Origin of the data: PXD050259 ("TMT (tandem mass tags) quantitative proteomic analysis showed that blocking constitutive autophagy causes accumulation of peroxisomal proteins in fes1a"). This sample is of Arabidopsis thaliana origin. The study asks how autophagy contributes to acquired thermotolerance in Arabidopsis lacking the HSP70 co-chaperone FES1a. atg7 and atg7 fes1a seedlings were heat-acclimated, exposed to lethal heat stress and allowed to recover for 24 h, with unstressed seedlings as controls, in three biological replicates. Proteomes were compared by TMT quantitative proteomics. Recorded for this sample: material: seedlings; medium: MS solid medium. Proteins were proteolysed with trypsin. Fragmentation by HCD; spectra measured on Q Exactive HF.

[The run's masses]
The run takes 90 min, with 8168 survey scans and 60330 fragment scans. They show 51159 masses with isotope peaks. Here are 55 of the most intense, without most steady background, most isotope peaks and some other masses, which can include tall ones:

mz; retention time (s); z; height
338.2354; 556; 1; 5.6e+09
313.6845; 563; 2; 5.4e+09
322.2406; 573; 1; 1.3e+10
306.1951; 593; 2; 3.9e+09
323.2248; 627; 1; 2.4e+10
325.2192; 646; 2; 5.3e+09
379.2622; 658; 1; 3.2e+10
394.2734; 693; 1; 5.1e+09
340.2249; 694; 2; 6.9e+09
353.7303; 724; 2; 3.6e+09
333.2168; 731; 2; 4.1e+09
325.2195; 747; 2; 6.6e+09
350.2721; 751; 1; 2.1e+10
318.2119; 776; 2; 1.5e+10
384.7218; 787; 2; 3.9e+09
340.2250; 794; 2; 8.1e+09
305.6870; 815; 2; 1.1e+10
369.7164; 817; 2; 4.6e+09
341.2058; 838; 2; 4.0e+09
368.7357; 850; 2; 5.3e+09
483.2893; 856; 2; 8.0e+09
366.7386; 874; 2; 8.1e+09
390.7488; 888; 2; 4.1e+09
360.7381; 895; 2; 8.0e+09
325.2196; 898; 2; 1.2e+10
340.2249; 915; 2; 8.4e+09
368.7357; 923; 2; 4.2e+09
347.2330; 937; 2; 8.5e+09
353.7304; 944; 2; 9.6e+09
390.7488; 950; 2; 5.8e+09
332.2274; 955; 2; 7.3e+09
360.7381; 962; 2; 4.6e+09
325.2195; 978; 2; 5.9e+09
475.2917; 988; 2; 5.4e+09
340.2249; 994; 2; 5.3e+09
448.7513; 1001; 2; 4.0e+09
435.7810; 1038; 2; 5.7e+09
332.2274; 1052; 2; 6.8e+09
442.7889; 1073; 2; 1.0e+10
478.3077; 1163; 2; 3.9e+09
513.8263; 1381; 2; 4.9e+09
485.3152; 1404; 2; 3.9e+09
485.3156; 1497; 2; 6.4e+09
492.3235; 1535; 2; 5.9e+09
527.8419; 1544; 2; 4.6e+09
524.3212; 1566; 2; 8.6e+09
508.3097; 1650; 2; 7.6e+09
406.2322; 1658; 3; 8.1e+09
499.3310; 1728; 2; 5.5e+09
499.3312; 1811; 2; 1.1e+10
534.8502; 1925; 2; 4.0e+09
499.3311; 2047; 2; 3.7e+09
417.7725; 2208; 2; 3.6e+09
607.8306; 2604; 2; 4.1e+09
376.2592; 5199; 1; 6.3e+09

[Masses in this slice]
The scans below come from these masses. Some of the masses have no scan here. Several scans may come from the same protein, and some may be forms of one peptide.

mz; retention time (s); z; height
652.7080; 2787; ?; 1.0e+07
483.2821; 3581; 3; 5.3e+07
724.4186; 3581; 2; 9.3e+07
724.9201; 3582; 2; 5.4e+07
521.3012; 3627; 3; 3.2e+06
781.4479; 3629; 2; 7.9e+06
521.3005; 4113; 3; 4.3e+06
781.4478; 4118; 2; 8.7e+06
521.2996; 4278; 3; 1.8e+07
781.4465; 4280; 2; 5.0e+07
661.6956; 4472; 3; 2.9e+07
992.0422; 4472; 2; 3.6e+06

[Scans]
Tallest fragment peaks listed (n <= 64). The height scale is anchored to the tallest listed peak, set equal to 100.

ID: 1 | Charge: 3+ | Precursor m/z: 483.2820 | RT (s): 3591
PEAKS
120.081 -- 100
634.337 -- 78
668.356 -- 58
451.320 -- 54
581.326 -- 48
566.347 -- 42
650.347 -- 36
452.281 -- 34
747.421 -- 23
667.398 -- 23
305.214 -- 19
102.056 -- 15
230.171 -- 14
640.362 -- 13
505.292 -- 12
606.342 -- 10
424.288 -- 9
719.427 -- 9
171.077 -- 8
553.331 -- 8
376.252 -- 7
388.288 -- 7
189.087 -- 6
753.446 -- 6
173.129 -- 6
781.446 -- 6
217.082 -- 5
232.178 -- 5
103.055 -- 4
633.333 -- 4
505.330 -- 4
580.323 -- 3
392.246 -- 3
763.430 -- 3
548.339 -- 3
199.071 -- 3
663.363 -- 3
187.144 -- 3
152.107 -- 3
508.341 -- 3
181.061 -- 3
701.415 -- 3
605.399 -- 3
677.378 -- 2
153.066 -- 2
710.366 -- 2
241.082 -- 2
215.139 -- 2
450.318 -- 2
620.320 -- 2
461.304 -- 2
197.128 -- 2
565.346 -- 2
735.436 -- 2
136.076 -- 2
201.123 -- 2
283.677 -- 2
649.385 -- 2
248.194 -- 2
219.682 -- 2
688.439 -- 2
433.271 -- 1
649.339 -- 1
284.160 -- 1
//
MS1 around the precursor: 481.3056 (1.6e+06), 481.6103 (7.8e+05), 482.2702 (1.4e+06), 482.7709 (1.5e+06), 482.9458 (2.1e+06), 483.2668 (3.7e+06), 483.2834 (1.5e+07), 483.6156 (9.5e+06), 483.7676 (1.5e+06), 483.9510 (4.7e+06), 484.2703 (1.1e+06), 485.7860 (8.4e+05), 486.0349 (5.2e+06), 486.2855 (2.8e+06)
Interpreted peaks: y1 +K[TMTpro] at 451.320; y2 +D at 566.347; y2++ at 283.677; y3 +T at 667.398; b1 +[TMTpro]-F at 452.281; b2 +E at 581.326; b3 +S at 668.356; b4 +L at 781.446; y2-H2O at 548.339; y3-H2O at 649.385; b3-H2O at 650.347; b4-H2O at 763.430; a1 at 424.288; a2 at 553.331; a3 at 640.362; a4 at 753.446; internal SL-CO at 173.129; internal LT-CO at 187.144; internal ES-CO at 189.087; internal LT-H2O at 197.128; internal ES-H2O at 199.071; internal SL at 201.123; internal LT at 215.139; internal ES at 217.082; E immonium at 102.056; F immonium at 120.081; cleaved tag at 305.214
ID: [TMTpro]-FESLTDK[TMTpro], very strong, 99%

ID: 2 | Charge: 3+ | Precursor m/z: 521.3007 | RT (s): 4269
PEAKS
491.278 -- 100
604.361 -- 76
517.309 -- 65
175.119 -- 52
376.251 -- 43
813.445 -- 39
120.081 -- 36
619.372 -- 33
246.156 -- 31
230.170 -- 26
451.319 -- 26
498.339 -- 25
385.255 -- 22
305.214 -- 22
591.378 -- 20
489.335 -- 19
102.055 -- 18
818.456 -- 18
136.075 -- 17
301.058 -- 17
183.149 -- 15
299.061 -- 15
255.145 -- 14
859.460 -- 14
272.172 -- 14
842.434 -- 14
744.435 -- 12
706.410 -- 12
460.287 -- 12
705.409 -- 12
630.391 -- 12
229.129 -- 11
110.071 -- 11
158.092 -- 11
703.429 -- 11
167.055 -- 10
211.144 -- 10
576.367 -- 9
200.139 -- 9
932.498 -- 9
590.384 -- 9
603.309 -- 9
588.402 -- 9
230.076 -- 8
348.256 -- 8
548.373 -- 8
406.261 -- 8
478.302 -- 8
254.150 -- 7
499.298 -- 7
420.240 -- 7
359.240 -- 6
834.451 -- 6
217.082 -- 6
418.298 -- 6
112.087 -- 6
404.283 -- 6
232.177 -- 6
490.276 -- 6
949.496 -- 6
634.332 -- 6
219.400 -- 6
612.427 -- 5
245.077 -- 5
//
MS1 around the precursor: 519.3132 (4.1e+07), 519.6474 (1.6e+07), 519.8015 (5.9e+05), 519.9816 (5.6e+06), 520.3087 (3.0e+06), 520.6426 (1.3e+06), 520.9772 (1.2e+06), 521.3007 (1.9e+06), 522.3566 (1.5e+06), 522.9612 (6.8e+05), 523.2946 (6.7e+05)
Interpreted peaks: y1 +R at 175.119; y2 +A at 246.156; y3 +I at 359.240; y4 +T at 460.287; y5 +G at 517.309; y6 +L at 630.391; y7 +N at 744.435; y8 +N[Deamidated] at 859.460; b1 +[TMTpro]-A at 376.251; b2 +D at 491.278; b3 +L at 604.361; b4 +V at 703.429; b5 +N[Deamidated] at 818.456; b6 +N at 932.498; y1-NH3 at 158.092; y2-NH3 at 229.129; y5-H2O at 499.298; y8-NH3 at 842.434; a1 at 348.256; a3 at 576.367; internal N[Deamidated]N at 230.076; R-NH3 immonium at 112.087; cleaved tag at 305.214
ID: [TMTpro]-ADLVN[Deamidated]NLGTIAR, very strong, 99%

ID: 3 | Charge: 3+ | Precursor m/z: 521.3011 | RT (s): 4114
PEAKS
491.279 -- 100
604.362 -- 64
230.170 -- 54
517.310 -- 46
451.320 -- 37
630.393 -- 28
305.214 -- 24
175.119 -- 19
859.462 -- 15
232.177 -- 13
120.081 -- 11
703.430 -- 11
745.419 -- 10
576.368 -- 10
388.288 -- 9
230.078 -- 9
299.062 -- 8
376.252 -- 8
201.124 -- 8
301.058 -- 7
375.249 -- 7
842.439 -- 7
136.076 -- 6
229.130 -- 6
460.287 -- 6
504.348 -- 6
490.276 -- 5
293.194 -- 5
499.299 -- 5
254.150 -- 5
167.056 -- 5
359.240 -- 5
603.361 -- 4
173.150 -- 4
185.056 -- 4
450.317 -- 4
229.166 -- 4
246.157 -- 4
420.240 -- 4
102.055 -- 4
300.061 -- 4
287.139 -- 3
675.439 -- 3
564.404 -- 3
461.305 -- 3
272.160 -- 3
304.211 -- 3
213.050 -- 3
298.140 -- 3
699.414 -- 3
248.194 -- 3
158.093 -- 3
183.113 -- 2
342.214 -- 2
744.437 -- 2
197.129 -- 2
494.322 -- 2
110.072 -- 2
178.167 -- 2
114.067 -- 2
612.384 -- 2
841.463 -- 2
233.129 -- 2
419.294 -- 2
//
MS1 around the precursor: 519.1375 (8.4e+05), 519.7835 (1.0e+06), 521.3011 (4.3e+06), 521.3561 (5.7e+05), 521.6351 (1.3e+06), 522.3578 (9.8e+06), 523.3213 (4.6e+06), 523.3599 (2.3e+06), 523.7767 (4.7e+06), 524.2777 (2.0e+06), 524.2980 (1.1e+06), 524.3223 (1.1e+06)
Same precursor as scan 2, but 3 min earlier. A modification may sit on another residue here, which would move the fragments between the two sites. Shared peaks include scan 2's b4, y1, y2, y3, y4, y5, y6 and y8.
Interpreted peaks: y1 +R at 175.119; y2 +A at 246.157; y3 +I at 359.240; y4 +T at 460.287; y5 +G at 517.310; y6 +L at 630.393; y7 +N[Deamidated] at 745.419; y8 +N at 859.462; b1 +[TMTpro]-A at 376.252; b2 +D at 491.279; b3 +L at 604.362; b4 +V at 703.430; y1-NH3 at 158.093; y2-NH3 at 229.130; y3-NH3 at 342.214; y5-H2O at 499.299; y6-H2O at 612.384; y8-NH3 at 842.439; a3 at 576.368; a4 at 675.439; internal NN[Deamidated] at 230.078; internal LGT-H2O at 254.150; internal LGT at 272.160; cleaved tag at 305.214
ID: [TMTpro]-ADLVNN[Deamidated]LGTIAR, moderate, 75%; [TMTpro]-ADLVN[Deamidated]NLGTIAR, very weak, 25%

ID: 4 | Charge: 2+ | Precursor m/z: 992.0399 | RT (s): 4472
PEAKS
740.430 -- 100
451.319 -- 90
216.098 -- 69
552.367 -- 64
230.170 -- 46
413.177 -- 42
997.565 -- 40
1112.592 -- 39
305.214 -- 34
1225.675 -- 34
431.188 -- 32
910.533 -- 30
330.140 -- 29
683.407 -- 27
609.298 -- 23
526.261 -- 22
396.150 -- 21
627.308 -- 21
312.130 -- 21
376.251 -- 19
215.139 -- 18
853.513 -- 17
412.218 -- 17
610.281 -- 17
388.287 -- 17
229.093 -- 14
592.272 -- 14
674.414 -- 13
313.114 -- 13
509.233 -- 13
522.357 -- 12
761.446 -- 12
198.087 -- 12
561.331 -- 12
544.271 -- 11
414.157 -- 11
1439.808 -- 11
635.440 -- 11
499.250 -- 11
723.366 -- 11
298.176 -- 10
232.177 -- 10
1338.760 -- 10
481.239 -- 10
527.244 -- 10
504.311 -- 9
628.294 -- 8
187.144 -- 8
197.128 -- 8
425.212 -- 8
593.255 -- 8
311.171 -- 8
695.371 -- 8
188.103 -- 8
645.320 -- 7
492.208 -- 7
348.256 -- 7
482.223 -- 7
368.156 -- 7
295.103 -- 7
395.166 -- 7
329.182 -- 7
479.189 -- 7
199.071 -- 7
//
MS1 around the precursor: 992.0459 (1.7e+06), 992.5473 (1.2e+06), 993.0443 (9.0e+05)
Interpreted peaks: y1 +K[TMTpro] at 451.319; y2 +T at 552.367; y3 +M at 683.407; y4 +G at 740.430; y5 +I at 853.513; y6 +G at 910.533; y7 +S at 997.565; y8 +D at 1112.592; y9 +I at 1225.675; y10 +I at 1338.760; y11 +T at 1439.808; b2 +TN at 216.098; b3 +N at 330.140; b4 +T at 431.188; b5 +L at 544.271; b6 +T at 645.320; b2-H2O at 198.087; b2-NH3 at 199.071; b3-H2O at 312.130; b3-NH3 at 313.114; b4-H2O at 413.177; b4-NH3 at 414.157; b5-H2O at 526.261; b5-NH3 at 527.244; b6-H2O at 627.308; b6-NH3 at 628.294; a2 at 188.103; internal TL-CO at 187.144; internal TL-H2O at 197.128; internal TL at 215.139; internal NN at 229.093; internal NTL-H2O at 311.171; internal NTL at 329.182; cleaved tag at 305.214
ID: TNNTLTIIDSGIGMTK[TMTpro], very strong, 99%

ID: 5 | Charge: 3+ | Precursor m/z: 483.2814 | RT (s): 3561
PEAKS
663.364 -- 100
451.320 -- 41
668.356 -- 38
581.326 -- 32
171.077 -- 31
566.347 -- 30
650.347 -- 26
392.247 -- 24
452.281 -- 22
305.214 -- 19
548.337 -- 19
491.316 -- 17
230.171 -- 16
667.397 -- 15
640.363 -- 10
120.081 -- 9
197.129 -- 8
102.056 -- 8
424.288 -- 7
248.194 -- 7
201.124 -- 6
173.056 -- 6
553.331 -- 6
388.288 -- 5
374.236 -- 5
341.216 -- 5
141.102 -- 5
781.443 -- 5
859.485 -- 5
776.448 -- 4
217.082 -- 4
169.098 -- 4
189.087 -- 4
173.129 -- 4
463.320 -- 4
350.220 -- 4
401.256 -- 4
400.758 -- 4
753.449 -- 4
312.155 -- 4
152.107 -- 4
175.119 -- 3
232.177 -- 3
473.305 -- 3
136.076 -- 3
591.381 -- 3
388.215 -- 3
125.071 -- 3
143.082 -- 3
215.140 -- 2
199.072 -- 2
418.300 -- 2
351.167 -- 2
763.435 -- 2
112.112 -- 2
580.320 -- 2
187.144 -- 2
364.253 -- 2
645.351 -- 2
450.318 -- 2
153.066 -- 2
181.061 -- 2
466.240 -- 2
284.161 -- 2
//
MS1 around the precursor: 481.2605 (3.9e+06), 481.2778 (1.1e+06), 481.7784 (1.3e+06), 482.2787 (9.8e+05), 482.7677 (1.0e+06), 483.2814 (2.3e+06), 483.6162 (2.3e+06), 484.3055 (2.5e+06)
The same precursor as scan 1. Shared peaks include scan 1's b1, b2, b3, b4, y1, y2 and y3.
Interpreted peaks: y1 +K[TMTpro] at 451.320; y2 +D at 566.347; y3 +T at 667.397; b1 +[TMTpro]-F at 452.281; b2 +E at 581.326; b3 +S at 668.356; b4 +L at 781.443; y2-H2O at 548.337; b3-H2O at 650.347; b4-H2O at 763.435; a1 at 424.288; a2 at 553.331; a3 at 640.363; a4 at 753.449; internal SL-CO at 173.129; internal LT-CO at 187.144; internal ES-CO at 189.087; internal LT-H2O at 197.129; internal ES-H2O at 199.072; internal SL at 201.124; internal LT at 215.140; internal ES at 217.082; E immonium at 102.056; F immonium at 120.081; cleaved tag at 305.214
ID: [TMTpro]-FESLTDK[TMTpro], very strong, 98%

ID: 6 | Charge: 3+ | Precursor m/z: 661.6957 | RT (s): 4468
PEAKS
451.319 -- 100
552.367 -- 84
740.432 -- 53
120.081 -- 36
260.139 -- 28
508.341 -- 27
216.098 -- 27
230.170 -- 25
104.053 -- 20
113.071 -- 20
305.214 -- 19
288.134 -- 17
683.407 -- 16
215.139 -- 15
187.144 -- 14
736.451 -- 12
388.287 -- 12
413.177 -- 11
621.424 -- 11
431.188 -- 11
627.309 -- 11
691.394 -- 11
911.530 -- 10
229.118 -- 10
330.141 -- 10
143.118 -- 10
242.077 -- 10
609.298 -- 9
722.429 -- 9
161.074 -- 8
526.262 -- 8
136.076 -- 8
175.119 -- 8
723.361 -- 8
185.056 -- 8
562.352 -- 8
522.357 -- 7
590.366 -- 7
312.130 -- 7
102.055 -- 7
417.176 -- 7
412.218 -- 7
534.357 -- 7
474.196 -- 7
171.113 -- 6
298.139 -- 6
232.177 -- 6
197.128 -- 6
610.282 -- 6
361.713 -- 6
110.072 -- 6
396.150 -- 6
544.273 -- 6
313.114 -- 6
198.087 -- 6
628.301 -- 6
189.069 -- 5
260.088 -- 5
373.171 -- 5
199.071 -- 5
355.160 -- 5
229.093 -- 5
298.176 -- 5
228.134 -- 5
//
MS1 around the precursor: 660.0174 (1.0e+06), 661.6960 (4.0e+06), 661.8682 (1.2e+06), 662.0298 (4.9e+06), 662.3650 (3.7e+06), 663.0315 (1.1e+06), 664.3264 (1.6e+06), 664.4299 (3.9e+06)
The same neutral mass as scan 4, at another charge and at about the same time. Recurring here: scan 4's b2, b3, b4, b5, y1, y2, y3 and y4.
Interpreted peaks: y1 +K[TMTpro] at 451.319; y2 +T at 552.367; y3 +M at 683.407; y4 +G at 740.432; b2 +TN at 216.098; b3 +N at 330.141; b4 +T at 431.188; b5 +L at 544.273; y2-H2O at 534.357; y4-H2O++ at 361.713; b2-H2O at 198.087; b2-NH3 at 199.071; b3-H2O at 312.130; b3-NH3 at 313.114; b4-H2O at 413.177; b5-H2O at 526.262; b6-H2O at 627.309; internal GI-CO at 143.118; internal GM-CO at 161.074; internal GI at 171.113; internal TL-CO at 187.144; internal GM at 189.069; internal TL-H2O at 197.128; internal TL at 215.139; internal GIG at 228.134; internal NN at 229.093; internal ID at 229.118; internal DSG-H2O at 242.077; internal DSG at 260.088; internal IDSG at 373.171; M immonium at 104.053; cleaved tag at 305.214
ID: TNNTLTIIDSGIGMTK[TMTpro], very strong, 99%

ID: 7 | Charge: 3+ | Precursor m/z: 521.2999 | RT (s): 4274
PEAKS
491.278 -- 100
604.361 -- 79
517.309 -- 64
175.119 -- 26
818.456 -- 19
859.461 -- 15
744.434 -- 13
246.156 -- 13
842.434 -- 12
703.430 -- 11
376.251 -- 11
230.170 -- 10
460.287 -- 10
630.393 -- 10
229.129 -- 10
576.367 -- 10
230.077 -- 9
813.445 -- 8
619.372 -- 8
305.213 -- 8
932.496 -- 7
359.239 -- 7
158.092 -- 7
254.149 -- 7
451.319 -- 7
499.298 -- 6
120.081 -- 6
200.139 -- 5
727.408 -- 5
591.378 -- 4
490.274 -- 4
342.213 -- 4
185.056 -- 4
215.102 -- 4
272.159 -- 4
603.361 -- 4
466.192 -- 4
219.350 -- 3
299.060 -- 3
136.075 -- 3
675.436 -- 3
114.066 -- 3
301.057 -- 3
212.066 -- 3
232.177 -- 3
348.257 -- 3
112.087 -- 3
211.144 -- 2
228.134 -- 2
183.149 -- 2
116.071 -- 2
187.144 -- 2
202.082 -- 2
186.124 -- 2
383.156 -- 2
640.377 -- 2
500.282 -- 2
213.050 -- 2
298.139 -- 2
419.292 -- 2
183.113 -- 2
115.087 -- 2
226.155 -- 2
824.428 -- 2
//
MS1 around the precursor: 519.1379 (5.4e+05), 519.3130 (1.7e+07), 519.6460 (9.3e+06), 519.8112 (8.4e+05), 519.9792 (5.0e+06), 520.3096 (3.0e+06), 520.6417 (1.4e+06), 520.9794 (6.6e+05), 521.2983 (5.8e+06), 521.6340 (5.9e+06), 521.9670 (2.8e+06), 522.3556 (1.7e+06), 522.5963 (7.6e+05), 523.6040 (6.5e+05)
Same precursor as scan 2 and at about the same time. Shared peaks include scan 2's y1, y2, y3, y4, y5, y6, y7 and y8.
Interpreted peaks: y1 +R at 175.119; y2 +A at 246.156; y3 +I at 359.239; y4 +T at 460.287; y5 +G at 517.309; y6 +L at 630.393; y7 +N at 744.434; y8 +N[Deamidated] at 859.461; b1 +[TMTpro]-A at 376.251; b2 +D at 491.278; b3 +L at 604.361; b4 +V at 703.430; b5 +N[Deamidated] at 818.456; b6 +N at 932.496; y1-NH3 at 158.092; y2-NH3 at 229.129; y3-NH3 at 342.213; y5-H2O at 499.298; y5-NH3 at 500.282; y7-NH3 at 727.408; y8-NH3 at 842.434; a1 at 348.257; a3 at 576.367; a4 at 675.436; internal NL-CO at 200.139; internal N[Deamidated]N-CO at 202.082; internal VN[Deamidated] at 215.102; internal NL at 228.134; internal N[Deamidated]N at 230.077; internal LGT-H2O at 254.149; internal LGT at 272.159; R-NH3 immonium at 112.087; cleaved tag at 305.213
ID: [TMTpro]-ADLVN[Deamidated]NLGTIAR, very strong, 99%

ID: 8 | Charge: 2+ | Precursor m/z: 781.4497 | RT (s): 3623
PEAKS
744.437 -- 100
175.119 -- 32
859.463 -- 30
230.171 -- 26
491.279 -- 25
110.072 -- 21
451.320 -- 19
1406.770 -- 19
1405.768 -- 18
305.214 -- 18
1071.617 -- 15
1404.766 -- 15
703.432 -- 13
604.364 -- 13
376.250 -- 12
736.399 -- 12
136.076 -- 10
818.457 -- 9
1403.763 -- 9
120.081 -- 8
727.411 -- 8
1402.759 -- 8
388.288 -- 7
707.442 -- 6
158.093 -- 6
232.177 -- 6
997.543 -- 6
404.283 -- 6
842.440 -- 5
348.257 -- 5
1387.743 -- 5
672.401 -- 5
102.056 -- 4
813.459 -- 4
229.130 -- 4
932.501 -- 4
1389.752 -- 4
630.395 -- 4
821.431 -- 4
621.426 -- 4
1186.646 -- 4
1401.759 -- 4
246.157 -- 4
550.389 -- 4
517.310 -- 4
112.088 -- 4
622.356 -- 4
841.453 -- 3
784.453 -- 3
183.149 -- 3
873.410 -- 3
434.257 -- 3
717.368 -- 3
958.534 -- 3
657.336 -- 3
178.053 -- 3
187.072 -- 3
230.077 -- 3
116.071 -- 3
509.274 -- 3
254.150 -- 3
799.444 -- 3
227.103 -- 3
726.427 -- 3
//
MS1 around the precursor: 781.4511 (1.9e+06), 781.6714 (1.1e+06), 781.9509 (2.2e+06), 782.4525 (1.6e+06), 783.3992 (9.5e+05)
Same neutral mass as scan 2, in a different charge state, but 11 min earlier. Recurring here: that scan's b5, b6, y1, y2, y5, y6, y7 and y8.
Interpreted peaks: y1 +R at 175.119; y2 +A at 246.157; y5 +GTI at 517.310; y6 +L at 630.395; y7 +N at 744.437; y8 +N[Deamidated] at 859.463; y9 +V at 958.534; y10 +L at 1071.617; y11 +D at 1186.646; b1 +[TMTpro]-A at 376.250; b2 +D at 491.279; b3 +L at 604.364; b4 +V at 703.432; b5 +N[Deamidated] at 818.457; b6 +N at 932.501; y1-NH3 at 158.093; y2-NH3 at 229.130; y7-H2O at 726.427; y7-NH3 at 727.411; y8-H2O at 841.453; y8-NH3 at 842.440; a1 at 348.257; internal N[Deamidated]N at 230.077; R-NH3 immonium at 112.088; cleaved tag at 305.214
ID: [TMTpro]-ADLVN[Deamidated]NLGTIAR, very strong, 99%

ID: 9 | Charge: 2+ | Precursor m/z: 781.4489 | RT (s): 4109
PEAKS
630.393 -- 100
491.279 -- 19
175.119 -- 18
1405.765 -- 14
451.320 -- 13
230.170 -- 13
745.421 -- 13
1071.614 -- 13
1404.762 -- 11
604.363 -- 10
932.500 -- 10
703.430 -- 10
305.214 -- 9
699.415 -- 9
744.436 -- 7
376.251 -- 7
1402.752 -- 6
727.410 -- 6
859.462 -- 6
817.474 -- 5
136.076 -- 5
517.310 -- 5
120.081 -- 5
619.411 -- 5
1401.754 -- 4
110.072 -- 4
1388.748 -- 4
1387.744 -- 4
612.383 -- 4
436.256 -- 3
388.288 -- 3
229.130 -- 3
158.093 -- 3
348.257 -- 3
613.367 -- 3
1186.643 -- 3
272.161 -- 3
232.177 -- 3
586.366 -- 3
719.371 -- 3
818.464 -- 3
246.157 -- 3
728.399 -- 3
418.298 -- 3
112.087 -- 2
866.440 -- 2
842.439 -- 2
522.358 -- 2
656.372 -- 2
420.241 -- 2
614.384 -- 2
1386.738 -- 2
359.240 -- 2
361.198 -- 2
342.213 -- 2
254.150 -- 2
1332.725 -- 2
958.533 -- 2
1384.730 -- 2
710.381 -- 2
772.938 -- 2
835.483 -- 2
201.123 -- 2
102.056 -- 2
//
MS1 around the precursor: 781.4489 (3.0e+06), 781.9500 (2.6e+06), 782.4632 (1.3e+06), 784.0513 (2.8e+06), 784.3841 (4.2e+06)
Same precursor as scan 8, but 8 min later. A modification may sit on another residue here, which would move the fragments between the two sites. Recurring here: scan 8's y1, y2, y5, y6, y8, y9, y10 and y11.
Interpreted peaks: y1 +R at 175.119; y2 +A at 246.157; y3 +I at 359.240; y5 +GT at 517.310; y6 +L at 630.393; y7 +N[Deamidated] at 745.421; y8 +N at 859.462; y9 +V at 958.533; y10 +L at 1071.614; y11 +D at 1186.643; b1 +[TMTpro]-A at 376.251; b2 +D at 491.279; b3 +L at 604.363; b4 +V at 703.430; b5 +N at 817.474; b6 +N[Deamidated] at 932.500; y1-NH3 at 158.093; y2-NH3 at 229.130; y3-NH3 at 342.213; y6-H2O at 612.383; y6-NH3 at 613.367; y7-H2O at 727.410; y7-NH3 at 728.399; y8-NH3 at 842.439; a1 at 348.257; precursor-NH3++ at 772.938; internal LGT-H2O at 254.150; internal LGT at 272.161; R-NH3 immonium at 112.087; cleaved tag at 305.214
ID: [TMTpro]-ADLVNN[Deamidated]LGTIAR, strong, 95%

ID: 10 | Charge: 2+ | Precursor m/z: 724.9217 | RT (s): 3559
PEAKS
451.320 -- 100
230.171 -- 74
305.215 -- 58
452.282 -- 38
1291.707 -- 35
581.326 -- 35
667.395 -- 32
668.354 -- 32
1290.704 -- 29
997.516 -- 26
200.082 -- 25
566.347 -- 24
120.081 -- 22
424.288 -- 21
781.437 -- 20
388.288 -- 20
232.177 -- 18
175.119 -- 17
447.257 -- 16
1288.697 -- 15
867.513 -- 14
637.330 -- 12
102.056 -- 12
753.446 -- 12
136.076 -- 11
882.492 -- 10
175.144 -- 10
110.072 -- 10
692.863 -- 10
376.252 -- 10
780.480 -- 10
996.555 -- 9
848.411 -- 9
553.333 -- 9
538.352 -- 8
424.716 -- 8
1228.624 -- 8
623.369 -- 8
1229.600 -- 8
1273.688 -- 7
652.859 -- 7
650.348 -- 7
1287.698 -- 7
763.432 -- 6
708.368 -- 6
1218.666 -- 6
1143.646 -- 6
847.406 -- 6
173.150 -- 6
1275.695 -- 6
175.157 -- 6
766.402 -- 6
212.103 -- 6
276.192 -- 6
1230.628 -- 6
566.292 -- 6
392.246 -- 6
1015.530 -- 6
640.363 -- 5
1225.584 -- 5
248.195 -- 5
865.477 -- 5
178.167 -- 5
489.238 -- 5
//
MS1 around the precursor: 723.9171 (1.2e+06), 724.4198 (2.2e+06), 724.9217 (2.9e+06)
Interpreted peaks: y1 +K[TMTpro] at 451.320; y2 +D at 566.347; y3 +T at 667.395; y4 +L at 780.480; y5 +S at 867.513; y6 +E at 996.555; b1 +[TMTpro]-F at 452.282; b2 +E at 581.326; b3 +S at 668.354; b4 +L at 781.437; b5 +T at 882.492; b6 +D at 997.516; b3-H2O at 650.348; b4-H2O at 763.432; a1 at 424.288; a2 at 553.333; a3 at 640.363; a4 at 753.446; E immonium at 102.056; F immonium at 120.081; cleaved tag at 305.215
ID: [TMTpro]-FESLTDK[TMTpro] selected as M+1, very strong, 99%

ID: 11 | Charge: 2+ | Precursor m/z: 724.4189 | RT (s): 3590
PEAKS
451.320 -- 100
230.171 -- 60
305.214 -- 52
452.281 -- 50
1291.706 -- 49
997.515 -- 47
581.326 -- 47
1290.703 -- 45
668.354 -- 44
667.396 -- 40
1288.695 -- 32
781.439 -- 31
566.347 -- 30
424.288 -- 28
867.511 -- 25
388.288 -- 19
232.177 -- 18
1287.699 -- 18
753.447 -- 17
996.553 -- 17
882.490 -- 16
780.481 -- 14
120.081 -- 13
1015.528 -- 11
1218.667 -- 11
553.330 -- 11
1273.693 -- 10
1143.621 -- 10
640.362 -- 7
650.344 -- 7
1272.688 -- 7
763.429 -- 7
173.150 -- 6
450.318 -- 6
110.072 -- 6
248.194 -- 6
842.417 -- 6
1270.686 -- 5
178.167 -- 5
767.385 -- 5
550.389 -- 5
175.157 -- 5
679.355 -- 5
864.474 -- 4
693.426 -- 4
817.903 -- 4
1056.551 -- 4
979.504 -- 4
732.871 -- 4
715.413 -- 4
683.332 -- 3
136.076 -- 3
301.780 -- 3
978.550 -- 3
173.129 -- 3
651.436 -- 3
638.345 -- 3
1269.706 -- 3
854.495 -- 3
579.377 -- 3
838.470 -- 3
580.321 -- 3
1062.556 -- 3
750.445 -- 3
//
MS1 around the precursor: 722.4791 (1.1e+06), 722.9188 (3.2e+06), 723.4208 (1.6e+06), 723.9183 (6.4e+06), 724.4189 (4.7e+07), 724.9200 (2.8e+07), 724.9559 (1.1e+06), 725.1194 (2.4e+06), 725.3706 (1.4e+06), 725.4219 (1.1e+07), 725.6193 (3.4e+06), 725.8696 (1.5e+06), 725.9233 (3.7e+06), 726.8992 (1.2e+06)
Same neutral mass as scan 5, at another charge and at about the same time. Recurring here: that scan's b1, b2, b3, b4, y1, y2 and y3.
Interpreted peaks: y1 +K[TMTpro] at 451.320; y2 +D at 566.347; y3 +T at 667.396; y4 +L at 780.481; y5 +S at 867.511; y6 +E at 996.553; b1 +[TMTpro]-F at 452.281; b2 +E at 581.326; b3 +S at 668.354; b4 +L at 781.439; b5 +T at 882.490; b6 +D at 997.515; y6-H2O at 978.550; b3-H2O at 650.344; b4-H2O at 763.429; b5-H2O at 864.474; b6-H2O at 979.504; a1 at 424.288; a2 at 553.330; a3 at 640.362; a4 at 753.447; a5 at 854.495; precursor-H2O++ at 715.413; F immonium at 120.081; cleaved tag at 305.214
ID: [TMTpro]-FESLTDK[TMTpro], very strong, 99%

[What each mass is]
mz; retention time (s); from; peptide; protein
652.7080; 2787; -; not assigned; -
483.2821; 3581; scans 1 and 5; [TMTpro]-FESLTDK[TMTpro]; HSP90-2 (or a close relative)
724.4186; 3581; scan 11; [TMTpro]-FESLTDK[TMTpro]; HSP90-2 (or a close relative)
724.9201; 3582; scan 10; [TMTpro]-FESLTDK[TMTpro] selected as M+1; HSP90-2 (or a close relative)
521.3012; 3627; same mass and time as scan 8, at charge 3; [TMTpro]-ADLVN[Deamidated]NLGTIAR; HSP90-2 (or a close relative)
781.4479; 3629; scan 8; [TMTpro]-ADLVN[Deamidated]NLGTIAR; HSP90-2 (or a close relative)
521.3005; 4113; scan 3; [TMTpro]-ADLVNN[Deamidated]LGTIAR (site uncertain); HSP90-2 (or a close relative)
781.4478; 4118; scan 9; [TMTpro]-ADLVNN[Deamidated]LGTIAR; HSP90-2 (or a close relative)
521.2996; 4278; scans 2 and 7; [TMTpro]-ADLVN[Deamidated]NLGTIAR; HSP90-2 (or a close relative)
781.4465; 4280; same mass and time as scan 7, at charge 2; [TMTpro]-ADLVN[Deamidated]NLGTIAR; HSP90-2 (or a close relative)
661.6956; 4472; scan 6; TNNTLTIIDSGIGMTK[TMTpro]; HSP90-2 (or a close relative)
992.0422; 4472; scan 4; TNNTLTIIDSGIGMTK[TMTpro]; HSP90-2 (or a close relative)

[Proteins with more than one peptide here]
- Scans 1, 2, 3, 4, 5, 6, 7, 8, 9, 10 and 11: 3 peptides of Heat shock protein 90-2 (HSP90-2, P55737). These scans cover residues 48-54 and 72-99 of its 699 residues. Each could also come from a close relative.